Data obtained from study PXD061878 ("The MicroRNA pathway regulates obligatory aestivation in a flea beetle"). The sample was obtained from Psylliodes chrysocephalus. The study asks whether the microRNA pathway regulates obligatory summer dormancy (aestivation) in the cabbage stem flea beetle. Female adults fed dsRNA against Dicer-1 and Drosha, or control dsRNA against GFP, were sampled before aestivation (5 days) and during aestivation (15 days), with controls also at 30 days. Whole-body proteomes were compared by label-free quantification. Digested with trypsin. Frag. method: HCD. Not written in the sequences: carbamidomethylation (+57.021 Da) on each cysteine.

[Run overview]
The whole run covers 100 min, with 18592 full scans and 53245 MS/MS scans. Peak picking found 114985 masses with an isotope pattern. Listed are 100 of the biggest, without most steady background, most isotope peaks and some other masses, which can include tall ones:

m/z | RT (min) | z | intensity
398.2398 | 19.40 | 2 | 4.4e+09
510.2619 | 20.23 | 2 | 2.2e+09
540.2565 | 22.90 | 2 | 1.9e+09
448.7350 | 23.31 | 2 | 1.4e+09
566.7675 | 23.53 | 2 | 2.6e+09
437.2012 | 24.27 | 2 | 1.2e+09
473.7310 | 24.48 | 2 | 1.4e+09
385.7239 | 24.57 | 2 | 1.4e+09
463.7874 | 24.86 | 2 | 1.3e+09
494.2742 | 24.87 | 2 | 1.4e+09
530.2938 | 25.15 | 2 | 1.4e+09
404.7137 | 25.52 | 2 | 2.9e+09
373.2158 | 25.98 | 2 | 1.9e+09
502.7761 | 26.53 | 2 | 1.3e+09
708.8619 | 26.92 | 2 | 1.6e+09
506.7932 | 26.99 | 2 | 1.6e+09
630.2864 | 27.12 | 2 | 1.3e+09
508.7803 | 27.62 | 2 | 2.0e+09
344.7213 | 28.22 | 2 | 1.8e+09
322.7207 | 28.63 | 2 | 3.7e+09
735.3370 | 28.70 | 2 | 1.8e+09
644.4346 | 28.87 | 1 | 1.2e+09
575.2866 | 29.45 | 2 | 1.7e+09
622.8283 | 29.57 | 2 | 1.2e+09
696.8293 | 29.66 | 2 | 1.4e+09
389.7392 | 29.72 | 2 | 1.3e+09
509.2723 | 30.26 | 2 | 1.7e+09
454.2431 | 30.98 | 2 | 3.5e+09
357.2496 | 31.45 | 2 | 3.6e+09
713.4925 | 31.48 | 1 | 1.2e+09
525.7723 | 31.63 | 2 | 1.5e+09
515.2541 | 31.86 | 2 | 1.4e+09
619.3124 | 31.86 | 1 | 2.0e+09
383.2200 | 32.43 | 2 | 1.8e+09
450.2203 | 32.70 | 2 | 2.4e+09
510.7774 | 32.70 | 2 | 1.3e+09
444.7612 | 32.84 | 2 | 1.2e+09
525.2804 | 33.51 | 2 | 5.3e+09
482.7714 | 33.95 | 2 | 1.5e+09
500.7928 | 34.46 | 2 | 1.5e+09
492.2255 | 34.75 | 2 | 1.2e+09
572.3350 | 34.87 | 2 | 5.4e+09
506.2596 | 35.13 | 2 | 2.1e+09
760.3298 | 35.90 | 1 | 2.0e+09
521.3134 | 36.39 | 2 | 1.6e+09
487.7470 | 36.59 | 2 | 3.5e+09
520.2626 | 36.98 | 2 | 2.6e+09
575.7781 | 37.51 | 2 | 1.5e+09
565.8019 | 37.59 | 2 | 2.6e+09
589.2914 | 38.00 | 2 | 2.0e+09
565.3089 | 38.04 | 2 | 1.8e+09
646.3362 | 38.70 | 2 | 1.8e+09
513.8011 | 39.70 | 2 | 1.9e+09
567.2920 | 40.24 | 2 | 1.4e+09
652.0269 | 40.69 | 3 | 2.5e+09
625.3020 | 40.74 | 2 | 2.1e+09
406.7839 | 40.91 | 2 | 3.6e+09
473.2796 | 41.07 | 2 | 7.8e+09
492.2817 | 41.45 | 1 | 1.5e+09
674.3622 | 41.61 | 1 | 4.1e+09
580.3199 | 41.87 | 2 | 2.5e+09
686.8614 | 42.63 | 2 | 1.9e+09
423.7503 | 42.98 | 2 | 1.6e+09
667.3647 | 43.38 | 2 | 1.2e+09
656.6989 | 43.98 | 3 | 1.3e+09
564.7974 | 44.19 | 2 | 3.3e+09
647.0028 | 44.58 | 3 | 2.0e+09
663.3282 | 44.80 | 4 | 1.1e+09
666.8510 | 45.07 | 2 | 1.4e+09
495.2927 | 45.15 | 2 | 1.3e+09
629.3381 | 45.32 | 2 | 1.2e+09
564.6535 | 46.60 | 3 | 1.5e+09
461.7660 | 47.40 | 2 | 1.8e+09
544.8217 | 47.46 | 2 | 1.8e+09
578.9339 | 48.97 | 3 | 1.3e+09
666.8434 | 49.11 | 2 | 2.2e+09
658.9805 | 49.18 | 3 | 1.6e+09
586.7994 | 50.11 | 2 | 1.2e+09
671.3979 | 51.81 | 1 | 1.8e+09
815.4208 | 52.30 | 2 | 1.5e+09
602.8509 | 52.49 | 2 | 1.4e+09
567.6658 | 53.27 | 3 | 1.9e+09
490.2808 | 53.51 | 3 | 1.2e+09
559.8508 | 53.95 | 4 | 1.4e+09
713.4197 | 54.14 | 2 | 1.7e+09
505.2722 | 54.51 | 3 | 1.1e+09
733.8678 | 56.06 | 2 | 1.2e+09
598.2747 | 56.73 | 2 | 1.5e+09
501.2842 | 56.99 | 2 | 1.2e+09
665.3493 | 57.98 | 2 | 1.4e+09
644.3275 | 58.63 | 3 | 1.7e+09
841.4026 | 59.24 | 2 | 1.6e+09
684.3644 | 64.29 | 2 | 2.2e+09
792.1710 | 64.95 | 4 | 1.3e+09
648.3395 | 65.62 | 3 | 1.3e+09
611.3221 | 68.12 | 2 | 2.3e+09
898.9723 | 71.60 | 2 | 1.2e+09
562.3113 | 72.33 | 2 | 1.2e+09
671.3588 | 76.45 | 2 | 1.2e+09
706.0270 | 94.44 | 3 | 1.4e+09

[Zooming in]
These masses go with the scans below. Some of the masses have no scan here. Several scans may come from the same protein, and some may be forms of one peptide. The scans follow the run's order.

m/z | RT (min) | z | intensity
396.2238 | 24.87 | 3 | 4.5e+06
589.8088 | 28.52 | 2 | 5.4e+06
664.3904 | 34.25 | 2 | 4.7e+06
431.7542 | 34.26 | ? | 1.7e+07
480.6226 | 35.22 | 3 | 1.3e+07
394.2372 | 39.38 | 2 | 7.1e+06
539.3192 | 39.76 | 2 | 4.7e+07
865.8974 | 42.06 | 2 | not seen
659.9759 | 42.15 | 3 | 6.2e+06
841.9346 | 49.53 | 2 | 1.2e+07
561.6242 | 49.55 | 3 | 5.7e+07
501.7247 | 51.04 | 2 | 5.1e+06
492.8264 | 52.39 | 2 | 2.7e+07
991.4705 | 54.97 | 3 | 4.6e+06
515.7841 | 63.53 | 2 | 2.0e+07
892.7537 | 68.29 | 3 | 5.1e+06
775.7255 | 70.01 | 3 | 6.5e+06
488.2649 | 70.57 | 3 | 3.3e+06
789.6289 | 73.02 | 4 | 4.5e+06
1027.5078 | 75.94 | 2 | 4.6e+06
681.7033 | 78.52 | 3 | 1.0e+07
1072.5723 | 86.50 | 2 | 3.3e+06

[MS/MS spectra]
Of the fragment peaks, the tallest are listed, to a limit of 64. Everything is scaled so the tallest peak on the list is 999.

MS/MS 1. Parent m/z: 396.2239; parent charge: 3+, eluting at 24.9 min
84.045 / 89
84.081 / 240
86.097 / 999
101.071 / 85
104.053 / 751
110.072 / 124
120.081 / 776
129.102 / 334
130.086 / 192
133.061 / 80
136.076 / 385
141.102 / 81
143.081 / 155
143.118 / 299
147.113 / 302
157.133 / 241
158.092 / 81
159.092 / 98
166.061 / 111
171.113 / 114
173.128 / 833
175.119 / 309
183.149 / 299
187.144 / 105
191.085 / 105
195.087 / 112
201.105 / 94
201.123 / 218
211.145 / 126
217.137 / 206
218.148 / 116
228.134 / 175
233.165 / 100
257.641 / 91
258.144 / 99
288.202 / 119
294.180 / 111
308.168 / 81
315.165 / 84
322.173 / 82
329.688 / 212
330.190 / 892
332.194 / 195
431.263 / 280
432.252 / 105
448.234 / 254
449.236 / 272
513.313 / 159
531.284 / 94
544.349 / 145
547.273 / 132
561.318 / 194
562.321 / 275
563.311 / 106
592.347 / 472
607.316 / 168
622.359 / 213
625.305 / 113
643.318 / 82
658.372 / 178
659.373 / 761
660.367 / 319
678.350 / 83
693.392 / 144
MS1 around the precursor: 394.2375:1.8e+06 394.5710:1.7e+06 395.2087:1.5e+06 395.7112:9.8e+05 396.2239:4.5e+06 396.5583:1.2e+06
Ions assigned:
147.11 → y1 +K
218.15 → y2 +A
332.19 → y3 +N
431.26 → y4 +V
544.35 → y5 +L
171.11 → b2 +LG
308.17 → b3 +H
643.32 → b6 +SFT
129.10 → y1-H2O
130.09 → y1-NH3
201.12 → y2-NH3
315.17 → y3-NH3
625.31 → b6-H2O
143.12 → a2
449.24 → int SFTL
84.08 → immonium K-NH3
86.10 → immonium L/I
110.07 → immonium H
120.08 → immonium F
What it could be:
1) LGHSFTLVNAK	95%
Protein: Fibronectin type-III domain-containing protein (PSYICH_LOCUS4394, A0A9P0CJL8)

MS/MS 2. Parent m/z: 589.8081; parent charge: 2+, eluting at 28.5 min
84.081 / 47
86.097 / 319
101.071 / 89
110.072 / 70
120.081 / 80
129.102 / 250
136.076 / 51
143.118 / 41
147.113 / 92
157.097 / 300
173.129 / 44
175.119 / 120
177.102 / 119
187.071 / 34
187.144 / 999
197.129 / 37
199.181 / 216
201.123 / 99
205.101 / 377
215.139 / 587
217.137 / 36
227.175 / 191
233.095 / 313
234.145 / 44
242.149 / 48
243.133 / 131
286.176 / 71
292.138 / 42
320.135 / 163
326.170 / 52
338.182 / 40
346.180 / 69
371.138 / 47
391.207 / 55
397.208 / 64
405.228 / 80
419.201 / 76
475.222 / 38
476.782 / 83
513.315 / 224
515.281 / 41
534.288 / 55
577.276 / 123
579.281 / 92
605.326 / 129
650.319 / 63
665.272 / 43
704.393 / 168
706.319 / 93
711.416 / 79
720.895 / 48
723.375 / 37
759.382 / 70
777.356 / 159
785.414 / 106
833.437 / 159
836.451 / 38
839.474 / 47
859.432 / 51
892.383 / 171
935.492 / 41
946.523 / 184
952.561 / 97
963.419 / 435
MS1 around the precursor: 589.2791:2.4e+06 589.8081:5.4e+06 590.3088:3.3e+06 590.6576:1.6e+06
Ions assigned:
147.11 → y1 +K
534.29 → y5
605.33 → y6 +A
704.39 → y7 +V
833.44 → y8 +E
946.52 → y9 +L
233.10 → b2 +TM
346.18 → b3 +L
475.22 → b4 +E
129.10 → y1-H2O
205.10 → a2
84.08 → immonium K-NH3
86.10 → immonium L/I
What it could be:
1) TMLEVATNATK	99%
Protein: ADP-ribosylhydrolase ARH3 (PSYICH_LOCUS11639, A0A9P0GF14)

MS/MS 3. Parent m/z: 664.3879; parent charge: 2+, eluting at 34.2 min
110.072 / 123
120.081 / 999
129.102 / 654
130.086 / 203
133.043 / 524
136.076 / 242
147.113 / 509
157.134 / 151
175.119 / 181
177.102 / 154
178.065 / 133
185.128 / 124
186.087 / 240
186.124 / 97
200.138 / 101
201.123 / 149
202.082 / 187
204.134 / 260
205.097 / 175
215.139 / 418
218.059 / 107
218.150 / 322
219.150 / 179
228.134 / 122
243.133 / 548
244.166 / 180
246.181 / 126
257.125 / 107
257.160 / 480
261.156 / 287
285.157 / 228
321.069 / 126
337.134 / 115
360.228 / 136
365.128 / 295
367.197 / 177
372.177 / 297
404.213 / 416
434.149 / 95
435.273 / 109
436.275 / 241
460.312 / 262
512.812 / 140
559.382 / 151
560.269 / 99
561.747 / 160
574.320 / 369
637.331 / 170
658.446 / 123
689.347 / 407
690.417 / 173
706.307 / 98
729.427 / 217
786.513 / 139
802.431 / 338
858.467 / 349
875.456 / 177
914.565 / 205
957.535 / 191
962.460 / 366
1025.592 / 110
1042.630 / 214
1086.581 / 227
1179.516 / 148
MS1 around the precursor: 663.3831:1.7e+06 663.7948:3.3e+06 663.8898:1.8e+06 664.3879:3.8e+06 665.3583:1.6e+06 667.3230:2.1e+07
Ions assigned:
147.11 → y1 +K
246.18 → y2 +V
460.31 → y4 +TL
559.38 → y5 +V
658.45 → y6 +V
786.51 → y7 +Q
914.57 → y8 +Q
1042.63 → y9 +Q
186.09 → b3 +AGG
285.16 → b4 +V
129.10 → y1-H2O
130.09 → y1-NH3
1025.59 → y9-NH3
512.81 → y9-H2O^2
257.16 → a4
What it could be:
1) AGGVQQQVVTLVK with an M+1 precursor	90%
Protein: Fibronectin type-III domain-containing protein (PSYICH_LOCUS4394, A0A9P0CJL8)

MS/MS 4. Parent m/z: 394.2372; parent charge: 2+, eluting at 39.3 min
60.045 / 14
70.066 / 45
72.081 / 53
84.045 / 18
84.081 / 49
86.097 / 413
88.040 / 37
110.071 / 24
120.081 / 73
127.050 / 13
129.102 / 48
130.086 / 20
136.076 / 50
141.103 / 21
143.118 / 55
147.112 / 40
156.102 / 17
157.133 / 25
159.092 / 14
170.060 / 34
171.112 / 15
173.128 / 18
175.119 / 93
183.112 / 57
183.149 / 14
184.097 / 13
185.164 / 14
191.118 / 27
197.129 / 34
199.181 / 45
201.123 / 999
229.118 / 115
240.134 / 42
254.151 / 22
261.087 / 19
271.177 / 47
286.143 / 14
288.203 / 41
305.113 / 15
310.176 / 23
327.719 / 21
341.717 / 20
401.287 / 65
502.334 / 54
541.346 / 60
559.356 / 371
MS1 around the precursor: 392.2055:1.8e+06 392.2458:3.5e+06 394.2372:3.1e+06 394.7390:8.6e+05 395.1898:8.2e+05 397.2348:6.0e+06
Ions assigned:
175.12 → y1 +R
288.20 → y2 +I
401.29 → y3 +L
502.33 → y4 +T
559.36 → y5 +G
229.12 → b2 +DL
286.14 → b3 +G
271.18 → y2-NH3
541.35 → y5-H2O
327.72 → y6-H2O^2
88.04 → a1
201.12 → a2
143.12 → int LG-CO
171.11 → int LG
86.10 → immonium L/I
What it could be:
1) DLGTLIR	95%
Protein: EF-hand domain-containing protein (PSYICH_LOCUS11575, A0A9P0GHW3)

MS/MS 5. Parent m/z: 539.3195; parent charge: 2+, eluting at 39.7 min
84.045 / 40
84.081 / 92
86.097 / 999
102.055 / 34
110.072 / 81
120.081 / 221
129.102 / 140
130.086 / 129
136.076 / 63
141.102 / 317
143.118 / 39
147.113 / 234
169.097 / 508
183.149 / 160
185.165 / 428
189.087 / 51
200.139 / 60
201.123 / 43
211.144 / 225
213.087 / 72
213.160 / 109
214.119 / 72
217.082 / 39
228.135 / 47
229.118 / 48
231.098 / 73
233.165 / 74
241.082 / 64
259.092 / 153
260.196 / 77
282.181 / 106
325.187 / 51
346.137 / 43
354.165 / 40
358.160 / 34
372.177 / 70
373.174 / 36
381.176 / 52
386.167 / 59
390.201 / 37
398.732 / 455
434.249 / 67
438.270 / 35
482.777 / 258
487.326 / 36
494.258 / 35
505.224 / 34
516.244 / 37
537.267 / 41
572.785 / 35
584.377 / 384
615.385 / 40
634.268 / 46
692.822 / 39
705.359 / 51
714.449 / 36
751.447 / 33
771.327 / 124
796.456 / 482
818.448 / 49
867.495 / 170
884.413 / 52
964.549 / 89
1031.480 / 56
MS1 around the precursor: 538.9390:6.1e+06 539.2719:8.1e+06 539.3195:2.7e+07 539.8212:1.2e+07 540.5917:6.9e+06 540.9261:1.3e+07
Ions assigned:
147.11 → y1 +K
260.20 → y2 +L
487.33 → y4 +NI
584.38 → y5 +P
796.46 → y7 +PD
398.73 → y7^2
867.50 → y8 +A
434.25 → y8^2
964.55 → y9 +P
482.78 → y9^2
211.14 → b2 +IP
282.18 → b3 +A
494.26 → b5 +PD
705.36 → b7 +PN
818.45 → b8 +I
129.10 → y1-H2O
130.09 → y1-NH3
183.15 → a2
141.10 → int PA-CO
169.10 → int PA
200.14 → int NI-CO
213.09 → int PD
228.14 → int NI
325.19 → int PNI
381.18 → int PAPD
438.27 → int PNIL
537.27 → int PDPNI
84.08 → immonium K-NH3
86.10 → immonium L/I
What it could be:
1) IPAPDPNILK	99%
Protein: Uncharacterized protein (PSYICH_LOCUS10083, A0A9P0D2S6)

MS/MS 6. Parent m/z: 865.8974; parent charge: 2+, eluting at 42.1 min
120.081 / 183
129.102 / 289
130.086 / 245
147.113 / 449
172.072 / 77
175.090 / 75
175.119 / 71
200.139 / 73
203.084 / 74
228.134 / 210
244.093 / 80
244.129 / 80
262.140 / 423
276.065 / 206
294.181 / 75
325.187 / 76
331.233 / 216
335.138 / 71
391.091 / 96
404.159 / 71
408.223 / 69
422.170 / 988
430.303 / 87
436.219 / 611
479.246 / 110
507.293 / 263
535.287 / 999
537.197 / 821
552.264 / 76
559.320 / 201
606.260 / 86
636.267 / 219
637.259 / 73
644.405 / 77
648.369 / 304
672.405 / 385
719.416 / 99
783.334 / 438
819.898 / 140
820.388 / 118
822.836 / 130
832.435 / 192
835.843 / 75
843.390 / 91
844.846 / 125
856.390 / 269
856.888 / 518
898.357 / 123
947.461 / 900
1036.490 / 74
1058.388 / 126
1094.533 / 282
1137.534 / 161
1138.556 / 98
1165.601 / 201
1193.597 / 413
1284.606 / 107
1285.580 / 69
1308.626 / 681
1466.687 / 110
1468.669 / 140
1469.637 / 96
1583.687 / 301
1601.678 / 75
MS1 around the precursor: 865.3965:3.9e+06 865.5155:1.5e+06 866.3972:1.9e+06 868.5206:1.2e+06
Ions assigned:
147.11 → y1 +K
294.18 → y2 +F
552.26 → y4 +EE
1036.49 → y8
1137.53 → y9 +T
1284.61 → y10 +F
203.08 → b2 +MA
129.10 → y1-H2O
130.09 → y1-NH3
175.09 → a2
856.39 → precursor-H2O^2
120.08 → immonium F
856.89 → precursor-H2O^2 13C
What it could be:
1) MADQFTEQQVEEFK with an M+1 precursor	85%
2) other	15%
Protein: EF-hand domain-containing protein (PSYICH_LOCUS11575, A0A9P0GHW3)

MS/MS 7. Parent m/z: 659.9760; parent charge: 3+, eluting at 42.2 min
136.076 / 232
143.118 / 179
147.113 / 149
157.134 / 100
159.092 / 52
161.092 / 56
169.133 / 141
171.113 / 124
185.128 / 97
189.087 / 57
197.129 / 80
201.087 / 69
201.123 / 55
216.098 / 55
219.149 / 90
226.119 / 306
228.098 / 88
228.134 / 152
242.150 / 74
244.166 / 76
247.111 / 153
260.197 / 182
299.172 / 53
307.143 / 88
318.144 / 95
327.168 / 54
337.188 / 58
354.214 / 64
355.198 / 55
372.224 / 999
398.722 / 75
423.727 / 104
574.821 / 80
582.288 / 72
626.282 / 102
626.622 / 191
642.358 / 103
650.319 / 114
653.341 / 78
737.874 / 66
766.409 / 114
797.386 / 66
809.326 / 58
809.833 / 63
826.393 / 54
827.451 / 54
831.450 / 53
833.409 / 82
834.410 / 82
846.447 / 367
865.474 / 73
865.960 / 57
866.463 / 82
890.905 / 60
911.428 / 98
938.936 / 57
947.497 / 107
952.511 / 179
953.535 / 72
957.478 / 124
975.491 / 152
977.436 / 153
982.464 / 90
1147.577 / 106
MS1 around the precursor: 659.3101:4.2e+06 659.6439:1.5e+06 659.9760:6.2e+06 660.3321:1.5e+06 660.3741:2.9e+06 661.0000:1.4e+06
Ions assigned:
147.11 → y1 +K
260.20 → y2 +I
831.45 → y7
938.94 → y16^2
197.13 → b2 +VP
169.13 → a2
What it could be:
1) VPENDESDKMDLDLDIK with an M+2 precursor	50%
2) VPEN[Deamidated]DESDKMDLDLDIK with an M+1 precursor	20%
3) other	30%
Protein: Fibronectin type-III domain-containing protein (PSYICH_LOCUS4394, A0A9P0CJL8), if the peptide is right

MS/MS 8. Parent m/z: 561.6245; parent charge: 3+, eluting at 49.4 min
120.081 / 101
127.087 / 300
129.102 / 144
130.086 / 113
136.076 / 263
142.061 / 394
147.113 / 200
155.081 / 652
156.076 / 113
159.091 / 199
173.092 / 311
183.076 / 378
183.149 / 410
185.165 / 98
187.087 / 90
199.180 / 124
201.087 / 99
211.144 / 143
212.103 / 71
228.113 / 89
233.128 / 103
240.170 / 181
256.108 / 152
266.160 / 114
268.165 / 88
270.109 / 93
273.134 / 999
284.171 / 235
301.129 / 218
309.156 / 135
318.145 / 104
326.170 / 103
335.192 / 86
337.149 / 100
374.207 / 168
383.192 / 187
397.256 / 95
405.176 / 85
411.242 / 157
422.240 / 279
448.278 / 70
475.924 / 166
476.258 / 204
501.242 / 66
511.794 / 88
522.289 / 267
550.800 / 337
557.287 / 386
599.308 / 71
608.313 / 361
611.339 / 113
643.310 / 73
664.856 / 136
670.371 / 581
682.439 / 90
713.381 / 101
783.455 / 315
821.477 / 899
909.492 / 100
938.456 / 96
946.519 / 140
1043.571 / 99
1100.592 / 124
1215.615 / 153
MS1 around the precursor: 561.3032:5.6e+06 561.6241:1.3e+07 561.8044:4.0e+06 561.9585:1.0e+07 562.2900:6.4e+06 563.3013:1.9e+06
Ions assigned:
147.11 → y1 +K
284.17 → y2 +H
397.26 → y3 +L
557.29 → y4 +C
670.37 → y5 +L
783.46 → y6 +L
946.52 → y7 +Y
1043.57 → y8 +P
522.29 → y8^2
1100.59 → y9 +G
550.80 → y9^2
1215.62 → y10 +D
608.31 → y10^2
664.86 → y11^2 +I
713.38 → y12^2 +P
475.92 → y12^3
201.09 → b2 +EA
129.10 → y1-H2O
130.09 → y1-NH3
266.16 → y2-H2O
599.31 → y10-H2O^2
183.08 → b2-H2O
337.15 → b4-H2O
173.09 → a2
268.17 → int GPI
270.11 → int DGP
318.15 → int GPY
326.17 → int PID
374.21 → int PYL
383.19 → int GPID
643.31 → int PIDGPY
136.08 → immonium Y
476.26 → y12^3 13C
What it could be:
1) EAGPIDGPYLLCLHK	99%
Protein: Uncharacterized protein (PSYICH_LOCUS10083, A0A9P0D2S6)

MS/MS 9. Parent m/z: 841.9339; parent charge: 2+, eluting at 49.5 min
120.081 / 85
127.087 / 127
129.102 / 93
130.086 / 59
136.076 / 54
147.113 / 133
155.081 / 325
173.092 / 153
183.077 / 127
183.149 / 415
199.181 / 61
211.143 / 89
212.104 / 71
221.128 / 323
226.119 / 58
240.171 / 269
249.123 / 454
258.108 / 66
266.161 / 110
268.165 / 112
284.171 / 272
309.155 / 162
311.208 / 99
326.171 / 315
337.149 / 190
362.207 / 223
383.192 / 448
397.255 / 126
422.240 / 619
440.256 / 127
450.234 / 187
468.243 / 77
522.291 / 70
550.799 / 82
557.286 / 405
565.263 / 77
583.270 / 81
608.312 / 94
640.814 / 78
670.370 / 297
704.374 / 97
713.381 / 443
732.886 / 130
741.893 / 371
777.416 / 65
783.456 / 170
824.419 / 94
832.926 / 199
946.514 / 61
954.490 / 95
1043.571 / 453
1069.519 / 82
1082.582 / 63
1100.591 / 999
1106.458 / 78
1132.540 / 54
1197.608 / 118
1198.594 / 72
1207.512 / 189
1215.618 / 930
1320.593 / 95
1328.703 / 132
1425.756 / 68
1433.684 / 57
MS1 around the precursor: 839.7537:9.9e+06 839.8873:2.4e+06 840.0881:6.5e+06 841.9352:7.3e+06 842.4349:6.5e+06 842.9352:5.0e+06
Same neutral mass as scan 8, in a different charge state and at about the same time. Recurring here: scan 8's y7, y8, y8^2, y9, y9^2, y10, y10^2 and y12^2.
Ions assigned:
147.11 → y1 +K
284.17 → y2 +H
397.26 → y3 +L
557.29 → y4 +C
670.37 → y5 +L
783.46 → y6 +L
946.51 → y7 +Y
1043.57 → y8 +P
522.29 → y8^2
1100.59 → y9 +G
550.80 → y9^2
1215.62 → y10 +D
608.31 → y10^2
1328.70 → y11 +I
1425.76 → y12 +P
713.38 → y12^2
741.89 → y13^2 +G
777.42 → y14^2 +A
258.11 → b3 +EAG
468.24 → b5 +PI
583.27 → b6 +D
129.10 → y1-H2O
130.09 → y1-NH3
266.16 → y2-H2O
1197.61 → y10-H2O
1198.59 → y10-NH3
704.37 → y12-H2O^2
732.89 → y13-H2O^2
183.08 → b2-H2O
337.15 → b4-H2O
450.23 → b5-H2O
565.26 → b6-H2O
173.09 → a2
832.93 → precursor-H2O^2
127.09 → int GP-CO
155.08 → int GP
183.15 → int PI-CO
211.14 → int PI
226.12 → int AGP
268.17 → int GPI
326.17 → int PID
383.19 → int GPID
136.08 → immonium Y
What it could be:
1) EAGPIDGPYLLCLHK	99%
Protein: Uncharacterized protein (PSYICH_LOCUS10083, A0A9P0D2S6)

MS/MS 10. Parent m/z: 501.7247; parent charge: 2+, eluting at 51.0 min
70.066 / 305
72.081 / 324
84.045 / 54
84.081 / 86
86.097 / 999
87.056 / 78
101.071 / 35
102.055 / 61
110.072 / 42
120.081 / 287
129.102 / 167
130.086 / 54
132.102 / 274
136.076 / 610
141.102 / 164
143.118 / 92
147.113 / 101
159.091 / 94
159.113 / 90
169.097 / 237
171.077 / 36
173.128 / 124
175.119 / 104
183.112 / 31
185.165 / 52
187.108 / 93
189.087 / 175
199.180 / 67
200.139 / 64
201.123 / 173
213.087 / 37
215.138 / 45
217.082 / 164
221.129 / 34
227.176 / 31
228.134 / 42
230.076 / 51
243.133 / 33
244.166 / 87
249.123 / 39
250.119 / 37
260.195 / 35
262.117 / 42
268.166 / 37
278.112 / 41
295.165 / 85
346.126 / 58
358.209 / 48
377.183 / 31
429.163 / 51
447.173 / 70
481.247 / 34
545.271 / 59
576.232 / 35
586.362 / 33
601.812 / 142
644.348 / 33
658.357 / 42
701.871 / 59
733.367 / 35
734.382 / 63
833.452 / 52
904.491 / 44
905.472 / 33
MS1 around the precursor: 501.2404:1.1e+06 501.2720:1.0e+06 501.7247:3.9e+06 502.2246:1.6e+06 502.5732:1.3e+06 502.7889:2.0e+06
Ions assigned:
132.10 → y1 +I
295.17 → y2 +Y
217.08 → b2 +SE
346.13 → b3 +E
447.17 → b4 +T
429.16 → b4-H2O
576.23 → b5-H2O
189.09 → a2
221.13 → int TF-CO
249.12 → int TF
250.12 → int NY-CO
262.12 → int FN
278.11 → int NY
84.05 → immonium E-H2O
86.10 → immonium L/I
87.06 → immonium N
102.06 → immonium E
120.08 → immonium F
136.08 → immonium Y
What it could be:
1) SEETFNYI	98%
Protein: DUF229 domain containing protein (PSYICH_LOCUS9985, A0A9P0CWW5)

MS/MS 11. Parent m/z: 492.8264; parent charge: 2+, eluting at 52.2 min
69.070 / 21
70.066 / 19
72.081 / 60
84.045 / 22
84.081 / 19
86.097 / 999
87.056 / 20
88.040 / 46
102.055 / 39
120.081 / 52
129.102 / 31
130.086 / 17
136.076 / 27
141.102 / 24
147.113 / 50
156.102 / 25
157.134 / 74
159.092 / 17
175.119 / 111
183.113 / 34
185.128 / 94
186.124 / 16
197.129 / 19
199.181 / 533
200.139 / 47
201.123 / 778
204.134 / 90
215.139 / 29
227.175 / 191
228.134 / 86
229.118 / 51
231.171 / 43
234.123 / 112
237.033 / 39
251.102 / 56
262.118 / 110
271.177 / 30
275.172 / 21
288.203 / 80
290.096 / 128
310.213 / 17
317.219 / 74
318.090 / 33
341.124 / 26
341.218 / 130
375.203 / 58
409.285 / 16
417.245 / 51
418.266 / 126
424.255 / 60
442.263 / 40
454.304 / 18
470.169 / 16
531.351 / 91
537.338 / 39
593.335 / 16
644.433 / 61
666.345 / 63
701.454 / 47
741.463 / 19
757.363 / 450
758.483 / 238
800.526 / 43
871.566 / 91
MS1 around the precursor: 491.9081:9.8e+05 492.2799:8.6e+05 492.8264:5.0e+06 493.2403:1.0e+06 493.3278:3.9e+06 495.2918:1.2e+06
Ions assigned:
147.11 → y1 +K
204.13 → y2 +G
317.22 → y3 +I
418.27 → y4 +T
531.35 → y5 +I
644.43 → y6 +L
758.48 → y7 +N
871.57 → y8 +L
227.18 → b2 +IL
341.22 → b3 +N
454.30 → b4 +L
129.10 → y1-H2O
130.09 → y1-NH3
186.12 → y2-H2O
201.12 → y4-NH3^2
199.18 → a2
197.13 → int IT-H2O
200.14 → int LN-CO
215.14 → int IT
228.13 → int LN
442.26 → int NLIT
84.08 → immonium K-NH3
86.10 → immonium L/I
87.06 → immonium N
What it could be:
1) ILNLITIGK	99%
Protein: DUF229 domain containing protein (PSYICH_LOCUS9985, A0A9P0CWW5)

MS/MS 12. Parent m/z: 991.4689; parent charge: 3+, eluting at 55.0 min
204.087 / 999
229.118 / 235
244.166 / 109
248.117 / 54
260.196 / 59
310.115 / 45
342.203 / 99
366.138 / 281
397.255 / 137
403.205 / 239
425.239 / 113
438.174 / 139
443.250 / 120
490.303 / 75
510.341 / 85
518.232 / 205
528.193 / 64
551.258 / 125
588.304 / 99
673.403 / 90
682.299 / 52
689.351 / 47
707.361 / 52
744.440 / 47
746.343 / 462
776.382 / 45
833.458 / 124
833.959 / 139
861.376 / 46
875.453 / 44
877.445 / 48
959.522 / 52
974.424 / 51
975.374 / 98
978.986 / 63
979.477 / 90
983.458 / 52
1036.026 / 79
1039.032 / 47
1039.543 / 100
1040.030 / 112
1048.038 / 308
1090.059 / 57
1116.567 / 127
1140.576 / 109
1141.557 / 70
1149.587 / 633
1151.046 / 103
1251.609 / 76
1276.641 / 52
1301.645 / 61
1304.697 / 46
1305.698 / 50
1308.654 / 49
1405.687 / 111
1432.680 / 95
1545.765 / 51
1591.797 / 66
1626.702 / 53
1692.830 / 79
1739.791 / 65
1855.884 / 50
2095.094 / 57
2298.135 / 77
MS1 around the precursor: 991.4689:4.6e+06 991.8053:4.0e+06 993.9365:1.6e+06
Ions assigned:
260.20 → y2 +IK
397.26 → y3 +H
510.34 → y4 +L
673.40 → y5 +Y
744.44 → y6 +A
959.52 → y8 +NT
877.45 → y15^2
229.12 → b2 +DL
342.20 → b3 +L
443.25 → b4 +T
707.36 → b6 +YT
425.24 → b4-H2O
588.30 → b5-H2O
689.35 → b6-H2O
776.38 → b7-H2O
875.45 → b8-H2O
204.09 → HexNAc
366.14 → HexHexNAc
528.19 → Hex2HexNAc
1048.04 → Y0^2
1149.59 → Y1^2
2298.14 → Y1
What it could be:
1) DLLTYTSVENNTAYLHIK with an N-glycan of about 876 Da, composition not settled, taking the precursor as the M+1 isotope peak	90%
Protein: DUF229 domain containing protein (PSYICH_LOCUS9985, A0A9P0CWW5)

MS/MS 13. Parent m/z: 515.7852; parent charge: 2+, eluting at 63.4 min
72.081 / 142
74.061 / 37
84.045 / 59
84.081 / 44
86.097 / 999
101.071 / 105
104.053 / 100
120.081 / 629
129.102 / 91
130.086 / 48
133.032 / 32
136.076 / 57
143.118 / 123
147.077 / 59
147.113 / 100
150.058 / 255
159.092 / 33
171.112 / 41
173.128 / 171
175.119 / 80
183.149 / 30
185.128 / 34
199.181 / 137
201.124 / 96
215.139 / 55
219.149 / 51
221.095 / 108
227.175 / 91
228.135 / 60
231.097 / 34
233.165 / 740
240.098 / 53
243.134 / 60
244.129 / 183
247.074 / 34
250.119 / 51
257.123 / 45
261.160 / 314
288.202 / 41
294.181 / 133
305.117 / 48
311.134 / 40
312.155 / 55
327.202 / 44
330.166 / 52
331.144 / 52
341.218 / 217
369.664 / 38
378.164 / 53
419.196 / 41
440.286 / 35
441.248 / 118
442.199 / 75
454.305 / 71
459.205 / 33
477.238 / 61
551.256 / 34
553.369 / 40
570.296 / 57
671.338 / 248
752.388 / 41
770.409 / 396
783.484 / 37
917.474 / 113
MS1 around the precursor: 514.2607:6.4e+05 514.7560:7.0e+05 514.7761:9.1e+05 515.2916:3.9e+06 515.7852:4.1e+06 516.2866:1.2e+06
Ions assigned:
147.11 → y1 +K
294.18 → y2 +F
441.25 → y3 +F
570.30 → y4 +E
671.34 → y5 +T
770.41 → y6 +V
917.47 → y7 +F
261.16 → b2 +LF
129.10 → y1-H2O
130.09 → y1-NH3
752.39 → y6-H2O
233.17 → a2
173.13 → int VT-CO
201.12 → int VT
231.10 → int TE
312.16 → int VTE-H2O
330.17 → int VTE
378.16 → int TEF
72.08 → immonium V
74.06 → immonium T
84.05 → immonium E-H2O
84.08 → immonium K-NH3
86.10 → immonium L/I
120.08 → immonium F
What it could be:
1) LFVTEFFK	99%
Protein: ADP-ribosylhydrolase ARH3 (PSYICH_LOCUS11639, A0A9P0GF14)

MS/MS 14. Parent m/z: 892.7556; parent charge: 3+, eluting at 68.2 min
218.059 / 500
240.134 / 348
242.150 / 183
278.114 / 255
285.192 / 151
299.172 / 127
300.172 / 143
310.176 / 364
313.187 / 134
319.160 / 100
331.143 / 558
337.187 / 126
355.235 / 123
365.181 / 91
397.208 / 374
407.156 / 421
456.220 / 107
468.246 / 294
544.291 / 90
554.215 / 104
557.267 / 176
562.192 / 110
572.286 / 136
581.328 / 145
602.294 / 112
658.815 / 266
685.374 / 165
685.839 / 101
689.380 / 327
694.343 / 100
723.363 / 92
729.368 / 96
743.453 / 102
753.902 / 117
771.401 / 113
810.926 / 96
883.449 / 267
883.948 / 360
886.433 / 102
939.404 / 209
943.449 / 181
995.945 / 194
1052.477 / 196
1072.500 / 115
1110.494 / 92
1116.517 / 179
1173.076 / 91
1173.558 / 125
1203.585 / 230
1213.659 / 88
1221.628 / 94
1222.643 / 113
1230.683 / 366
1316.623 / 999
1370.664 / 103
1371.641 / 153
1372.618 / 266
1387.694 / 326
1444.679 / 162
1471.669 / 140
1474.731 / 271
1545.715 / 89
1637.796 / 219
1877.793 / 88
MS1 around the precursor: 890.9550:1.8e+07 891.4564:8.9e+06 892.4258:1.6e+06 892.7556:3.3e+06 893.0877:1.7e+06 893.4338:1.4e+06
Ions assigned:
319.16 → y3 +GDK
456.22 → y4 +H
557.27 → y5 +T
771.40 → y7 +TI
886.43 → y8 +D
943.45 → y9 +G
1072.50 → y10 +E
1316.62 → y12 +PF
658.82 → y12^2
1444.68 → y14 +GA
1545.72 → y15 +T
1877.79 → y18 +GDC
939.40 → y18^2
995.95 → y19^2 +I
1052.48 → y20^2 +L
1116.52 → y22^2 +GA
1173.08 → y23^2 +L
218.06 → b2 +GC
331.14 → b3 +L
572.29 → b6 +LGA
685.37 → b7 +L
544.29 → a6
242.15 → int LGA
355.24 → int LLGA
What it could be:
1) GCLLGALIGDCTGAPFEGDTITHGDK with an M+1 precursor	99%
Protein: ADP-ribosylhydrolase ARH3 (PSYICH_LOCUS11639, A0A9P0GF14)

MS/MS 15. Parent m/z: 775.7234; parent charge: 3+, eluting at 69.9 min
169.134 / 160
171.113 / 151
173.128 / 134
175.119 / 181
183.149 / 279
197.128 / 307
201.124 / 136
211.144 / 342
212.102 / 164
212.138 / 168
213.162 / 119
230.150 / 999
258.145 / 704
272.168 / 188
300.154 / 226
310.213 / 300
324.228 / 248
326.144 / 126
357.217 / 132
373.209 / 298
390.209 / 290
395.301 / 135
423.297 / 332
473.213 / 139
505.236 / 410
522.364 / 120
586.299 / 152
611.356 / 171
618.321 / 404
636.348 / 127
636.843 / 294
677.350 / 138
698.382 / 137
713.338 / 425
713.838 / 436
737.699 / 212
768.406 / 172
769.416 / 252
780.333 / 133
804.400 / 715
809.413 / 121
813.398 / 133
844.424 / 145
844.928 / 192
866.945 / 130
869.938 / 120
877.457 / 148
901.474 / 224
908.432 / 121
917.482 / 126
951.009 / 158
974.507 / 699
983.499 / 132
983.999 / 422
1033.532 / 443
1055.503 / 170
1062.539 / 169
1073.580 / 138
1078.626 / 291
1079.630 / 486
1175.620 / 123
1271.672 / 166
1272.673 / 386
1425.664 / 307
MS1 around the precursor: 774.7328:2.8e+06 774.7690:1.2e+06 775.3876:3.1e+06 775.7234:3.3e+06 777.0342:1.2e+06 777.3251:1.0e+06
Ions assigned:
373.21 → y3 +PEK
780.33 → y6 +DEY
908.43 → y7 +K
1055.50 → y8 +F
1425.66 → y11 +PSW
713.34 → y11^2
813.40 → y13^2 +SI
869.94 → y14^2 +I
737.70 → y18^3
211.14 → b2 +LP
586.30 → b5 +NNF
258.15 → y2-H2O
804.40 → y13-H2O^2
768.41 → b7-H2O
183.15 → a2
326.14 → int PNN
473.21 → int PNNF
713.84 → y11^2 13C
769.42 → b7-H2O 13C
What it could be:
1) LPNNFISIPSWFKDEYPEK with an M+1 precursor	90%
Protein: DUF229 domain containing protein (PSYICH_LOCUS9985, A0A9P0CWW5)

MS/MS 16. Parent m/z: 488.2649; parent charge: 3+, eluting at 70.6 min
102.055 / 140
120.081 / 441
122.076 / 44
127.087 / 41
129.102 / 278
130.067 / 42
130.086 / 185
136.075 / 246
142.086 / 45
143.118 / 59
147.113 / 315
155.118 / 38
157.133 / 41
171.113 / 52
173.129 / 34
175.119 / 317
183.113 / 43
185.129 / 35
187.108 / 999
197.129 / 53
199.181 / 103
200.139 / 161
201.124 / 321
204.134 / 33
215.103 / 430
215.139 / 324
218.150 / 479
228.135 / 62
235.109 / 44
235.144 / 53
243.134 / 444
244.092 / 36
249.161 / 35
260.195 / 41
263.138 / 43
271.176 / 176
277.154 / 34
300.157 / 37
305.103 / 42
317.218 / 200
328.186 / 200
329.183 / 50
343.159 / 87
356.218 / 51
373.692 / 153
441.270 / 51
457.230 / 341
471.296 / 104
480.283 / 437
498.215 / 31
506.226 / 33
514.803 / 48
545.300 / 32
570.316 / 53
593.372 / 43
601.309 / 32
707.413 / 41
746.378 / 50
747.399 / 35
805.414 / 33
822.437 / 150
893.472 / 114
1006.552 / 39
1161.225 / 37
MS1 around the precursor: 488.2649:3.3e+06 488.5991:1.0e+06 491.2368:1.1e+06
Ions assigned:
147.11 → y1 +K
218.15 → y2 +A
317.22 → y3 +V
480.28 → y4 +Y
593.37 → y5 +L
707.41 → y6 +N
822.44 → y7 +D
893.47 → y8 +A
1006.55 → y9 +I
215.10 → b2 +DV
328.19 → b3 +L
457.23 → b4 +E
570.32 → b5 +I
129.10 → y1-H2O
130.09 → y1-NH3
200.14 → y2-H2O
201.12 → y2-NH3
805.41 → y7-NH3
187.11 → a2
143.12 → int VA-CO
157.13 → int IA-CO
171.11 → int VA
185.13 → int IA
215.14 → int LE-CO
228.14 → int NL
235.14 → int YV-CO
243.13 → int LE
249.16 → int LY-CO
263.14 → int YV
277.15 → int LY
300.16 → int IAD
343.16 → int DNL
356.22 → int LEI
506.23 → int DNLY
102.06 → immonium E
136.08 → immonium Y
What it could be:
1) DVLEIADNLYVAK	99%
Protein: ADP-ribosylhydrolase ARH3 (PSYICH_LOCUS11639, A0A9P0GF14)

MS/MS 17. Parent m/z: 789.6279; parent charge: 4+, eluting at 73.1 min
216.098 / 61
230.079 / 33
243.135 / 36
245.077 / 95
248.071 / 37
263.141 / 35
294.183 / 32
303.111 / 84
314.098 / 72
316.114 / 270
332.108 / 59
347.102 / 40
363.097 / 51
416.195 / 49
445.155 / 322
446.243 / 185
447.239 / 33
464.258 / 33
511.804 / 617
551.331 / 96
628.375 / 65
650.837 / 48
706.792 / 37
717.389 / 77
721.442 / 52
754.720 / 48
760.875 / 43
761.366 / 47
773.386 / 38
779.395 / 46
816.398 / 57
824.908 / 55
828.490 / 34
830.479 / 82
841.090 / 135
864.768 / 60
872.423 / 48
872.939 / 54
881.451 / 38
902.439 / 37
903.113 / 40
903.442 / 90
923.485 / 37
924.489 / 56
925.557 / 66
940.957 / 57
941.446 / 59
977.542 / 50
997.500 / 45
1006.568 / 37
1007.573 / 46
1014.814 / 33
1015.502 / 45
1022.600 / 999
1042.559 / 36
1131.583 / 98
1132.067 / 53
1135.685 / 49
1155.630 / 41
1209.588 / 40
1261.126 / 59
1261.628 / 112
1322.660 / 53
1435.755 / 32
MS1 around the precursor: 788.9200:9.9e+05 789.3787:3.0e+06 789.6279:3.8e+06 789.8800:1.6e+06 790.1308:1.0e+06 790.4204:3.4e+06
Ions assigned:
717.39 → y7
830.48 → y8 +L
977.54 → y9 +F
650.84 → y12^2 +GEH
779.40 → y15^2 +AAD
872.42 → y16^2 +W
940.96 → y17^2 +H
997.50 → y18^2 +L
1261.13 → y23^2
841.09 → y23^3
864.77 → y24^3 +A
903.11 → y25^3 +D
903.44 → y25^3 13C
1261.63 → y23^2 13C
What it could be:
1) ISSCDAPDTTLLHWAADGEHFLTATTAPR with an M+1 precursor	90%
Protein: Eukaryotic translation initiation factor 2A (PSYICH_LOCUS9688, A0A9P0CVC7)

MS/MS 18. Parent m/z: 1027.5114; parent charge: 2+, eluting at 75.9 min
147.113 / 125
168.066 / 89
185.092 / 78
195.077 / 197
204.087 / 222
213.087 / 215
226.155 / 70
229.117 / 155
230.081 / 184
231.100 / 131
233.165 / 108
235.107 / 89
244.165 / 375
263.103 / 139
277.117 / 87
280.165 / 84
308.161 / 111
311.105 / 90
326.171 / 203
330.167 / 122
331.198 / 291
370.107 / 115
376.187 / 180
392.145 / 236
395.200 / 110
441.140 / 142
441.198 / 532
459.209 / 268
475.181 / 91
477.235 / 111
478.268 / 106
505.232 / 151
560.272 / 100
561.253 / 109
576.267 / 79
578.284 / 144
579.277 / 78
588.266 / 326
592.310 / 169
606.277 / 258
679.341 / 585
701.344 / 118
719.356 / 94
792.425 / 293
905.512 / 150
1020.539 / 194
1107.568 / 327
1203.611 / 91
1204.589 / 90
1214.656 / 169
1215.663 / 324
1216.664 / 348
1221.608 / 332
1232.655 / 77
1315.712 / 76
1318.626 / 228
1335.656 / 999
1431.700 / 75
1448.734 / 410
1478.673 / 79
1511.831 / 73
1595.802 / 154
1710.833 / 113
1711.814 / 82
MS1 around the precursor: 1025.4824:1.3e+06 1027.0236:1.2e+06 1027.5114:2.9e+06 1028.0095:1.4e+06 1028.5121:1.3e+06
Ions assigned:
147.11 → y1 +K
244.17 → y2 +P
331.20 → y3 +S
478.27 → y4 +F
592.31 → y5 +N
679.34 → y6 +S
792.43 → y7 +I
905.51 → y8 +I
1020.54 → y9 +D
1107.57 → y10 +S
1221.61 → y11 +N
1335.66 → y12 +N
1448.73 → y13 +I
1595.80 → y14 +F
1710.83 → y15 +D
231.10 → b2 +ET
459.21 → b4 +LD
606.28 → b5 +F
719.36 → b6 +I
226.16 → y2-H2O
1203.61 → y11-H2O
1204.59 → y11-NH3
1318.63 → y12-NH3
1431.70 → y13-NH3
213.09 → b2-H2O
326.17 → b3-H2O
441.20 → b4-H2O
588.27 → b5-H2O
701.34 → b6-H2O
578.28 → a5
185.09 → int SP
229.12 → int LD
235.11 → int FS
263.10 → int DF
330.17 → int TLD
376.19 → int LDF
477.24 → int TLDF
What it could be:
1) ETLDFINNSDIISNFSPK	99%
Protein: DUF229 domain containing protein (PSYICH_LOCUS9985, A0A9P0CWW5)

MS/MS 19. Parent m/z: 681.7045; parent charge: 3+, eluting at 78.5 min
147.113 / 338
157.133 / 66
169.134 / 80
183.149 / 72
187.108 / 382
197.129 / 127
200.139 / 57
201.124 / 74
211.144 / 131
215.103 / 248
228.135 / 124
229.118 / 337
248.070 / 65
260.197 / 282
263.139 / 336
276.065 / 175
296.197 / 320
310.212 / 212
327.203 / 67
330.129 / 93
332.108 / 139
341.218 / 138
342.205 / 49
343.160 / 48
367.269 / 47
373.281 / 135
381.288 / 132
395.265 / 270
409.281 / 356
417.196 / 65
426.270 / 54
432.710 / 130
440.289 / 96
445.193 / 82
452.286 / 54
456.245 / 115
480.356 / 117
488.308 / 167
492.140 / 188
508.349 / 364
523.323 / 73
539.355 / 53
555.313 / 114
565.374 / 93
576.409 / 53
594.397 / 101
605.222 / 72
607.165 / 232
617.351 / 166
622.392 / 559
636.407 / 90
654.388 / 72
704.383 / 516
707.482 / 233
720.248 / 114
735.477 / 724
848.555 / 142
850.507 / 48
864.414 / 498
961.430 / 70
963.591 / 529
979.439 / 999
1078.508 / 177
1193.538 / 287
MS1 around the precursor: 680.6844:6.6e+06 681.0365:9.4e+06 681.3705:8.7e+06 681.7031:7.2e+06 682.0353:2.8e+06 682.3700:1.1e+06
Ions assigned: none
What it could be: no reliable match

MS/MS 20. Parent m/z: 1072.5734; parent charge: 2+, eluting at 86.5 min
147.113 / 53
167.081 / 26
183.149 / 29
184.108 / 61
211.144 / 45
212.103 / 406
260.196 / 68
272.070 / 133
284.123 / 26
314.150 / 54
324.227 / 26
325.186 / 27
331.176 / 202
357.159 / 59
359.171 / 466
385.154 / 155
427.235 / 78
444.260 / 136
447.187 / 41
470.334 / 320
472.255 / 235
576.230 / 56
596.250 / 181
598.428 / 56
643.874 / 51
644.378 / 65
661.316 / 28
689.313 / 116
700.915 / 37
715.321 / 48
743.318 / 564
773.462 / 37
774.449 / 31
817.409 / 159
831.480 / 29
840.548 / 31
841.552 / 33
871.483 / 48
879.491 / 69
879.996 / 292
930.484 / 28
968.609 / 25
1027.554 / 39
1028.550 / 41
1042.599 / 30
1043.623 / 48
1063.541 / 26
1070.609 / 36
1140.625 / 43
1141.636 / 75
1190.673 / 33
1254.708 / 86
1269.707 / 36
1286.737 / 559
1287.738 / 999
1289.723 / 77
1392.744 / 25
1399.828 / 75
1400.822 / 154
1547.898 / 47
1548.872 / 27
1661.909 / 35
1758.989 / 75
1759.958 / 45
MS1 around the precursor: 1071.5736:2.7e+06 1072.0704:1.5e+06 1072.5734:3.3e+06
Ions assigned:
147.11 → y1 +K
260.20 → y2 +L
470.33 → y4 +PI
598.43 → y5 +K
840.55 → y7 +EL
1286.74 → y11
643.87 → y11^2
871.48 → y15^2
1269.71 → y11-NH3
272.07 → b2-NH3
385.15 → b3-NH3
596.25 → b5-NH3
743.32 → b6-NH3
1063.54 → precursor-NH3^2
324.23 → int PIL
325.19 → int LPN
359.17 → int PNF
447.19 → int PFSD
472.26 → int LPNF
576.23 → int PFSDE
689.31 → int PFSDEL
644.38 → y11^2 13C
841.55 → y7 13C
1287.74 → y11 13C
What it could be:
1) CQLPNFPPFSDELKPILK with an M+1 precursor	90%
Protein: DUF229 domain containing protein (PSYICH_LOCUS9985, A0A9P0CWW5)

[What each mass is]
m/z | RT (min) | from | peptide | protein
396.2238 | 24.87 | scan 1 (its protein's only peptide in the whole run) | LGHSFTLVNAK | Fibronectin type-III domain-containing protein (A0A9P0CJL8) (rests on one peptide)
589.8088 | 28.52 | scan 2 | TMLEVATNATK | ADP-ribosylhydrolase ARH3 (A0A9P0GF14)
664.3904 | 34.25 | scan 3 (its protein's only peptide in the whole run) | AGGVQQQVVTLVK with an M+1 precursor | Fibronectin type-III domain-containing protein (A0A9P0CJL8) (rests on one peptide)
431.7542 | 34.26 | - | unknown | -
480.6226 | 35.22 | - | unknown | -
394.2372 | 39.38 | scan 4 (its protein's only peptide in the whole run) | DLGTLIR | EF-hand domain-containing protein (A0A9P0GHW3) (rests on one peptide)
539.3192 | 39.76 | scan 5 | IPAPDPNILK | Uncharacterized protein (A0A9P0D2S6)
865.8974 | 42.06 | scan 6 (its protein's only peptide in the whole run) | MADQFTEQQVEEFK with an M+1 precursor | EF-hand domain-containing protein (A0A9P0GHW3) (rests on one peptide)
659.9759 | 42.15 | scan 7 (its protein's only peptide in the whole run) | VPENDESDKMDLDLDIK with an M+2 precursor (only a guess) | Fibronectin type-III domain-containing protein (A0A9P0CJL8), if the peptide is right (rests on one peptide)
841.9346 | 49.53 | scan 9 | EAGPIDGPYLLCLHK | Uncharacterized protein (A0A9P0D2S6)
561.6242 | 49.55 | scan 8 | EAGPIDGPYLLCLHK | Uncharacterized protein (A0A9P0D2S6)
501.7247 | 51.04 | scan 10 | SEETFNYI | DUF229 domain containing protein (A0A9P0CWW5)
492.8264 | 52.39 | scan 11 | ILNLITIGK | DUF229 domain containing protein (A0A9P0CWW5)
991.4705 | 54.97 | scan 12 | DLLTYTSVENNTAYLHIK carrying about 876 Da of N-glycan of unsettled composition, taking the precursor as the M+1 isotope peak | DUF229 domain containing protein (A0A9P0CWW5)
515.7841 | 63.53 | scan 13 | LFVTEFFK | ADP-ribosylhydrolase ARH3 (A0A9P0GF14)
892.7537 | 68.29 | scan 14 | GCLLGALIGDCTGAPFEGDTITHGDK with an M+1 precursor | ADP-ribosylhydrolase ARH3 (A0A9P0GF14)
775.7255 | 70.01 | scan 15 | LPNNFISIPSWFKDEYPEK with an M+1 precursor | DUF229 domain containing protein (A0A9P0CWW5)
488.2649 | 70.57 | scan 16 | DVLEIADNLYVAK | ADP-ribosylhydrolase ARH3 (A0A9P0GF14)
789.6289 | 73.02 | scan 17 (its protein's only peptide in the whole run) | ISSCDAPDTTLLHWAADGEHFLTATTAPR with an M+1 precursor | Eukaryotic translation initiation factor 2A (A0A9P0CVC7) (rests on one peptide)
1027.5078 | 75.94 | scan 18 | ETLDFINNSDIISNFSPK | DUF229 domain containing protein (A0A9P0CWW5)
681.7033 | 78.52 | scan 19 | unknown | -
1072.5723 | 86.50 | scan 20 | CQLPNFPPFSDELKPILK with an M+1 precursor | DUF229 domain containing protein (A0A9P0CWW5)

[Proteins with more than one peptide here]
- Scans 1 and 3: 2 peptides of Fibronectin type-III domain-containing protein (PSYICH_LOCUS4394, A0A9P0CJL8). These scans cover residues 127-137 and 493-505 of its 1207 residues. Scan 7 may belong here too.
- Scans 2, 13, 14 and 16: 4 peptides of ADP-ribosylhydrolase ARH3 (PSYICH_LOCUS11639, A0A9P0GF14). These scans cover residues 23-48, 98-105, 165-175 and 350-362 of its 367 residues.
- Scans 4 and 6: 2 peptides of EF-hand domain-containing protein (PSYICH_LOCUS11575, A0A9P0GHW3). These scans cover residues 17-30 and 48-54 of its 164 residues.
- Scans 5, 8 and 9: 2 peptides of Uncharacterized protein (PSYICH_LOCUS10083, A0A9P0D2S6). These scans cover residues 66-80 and 142-151 of its 151 residues.
- Scans 10, 11, 12, 15, 18 and 20: 6 peptides of DUF229 domain containing protein (PSYICH_LOCUS9985, A0A9P0CWW5). These scans cover residues 32-49, 60-77, 404-422, 508-525 and 570-586 of its 586 residues.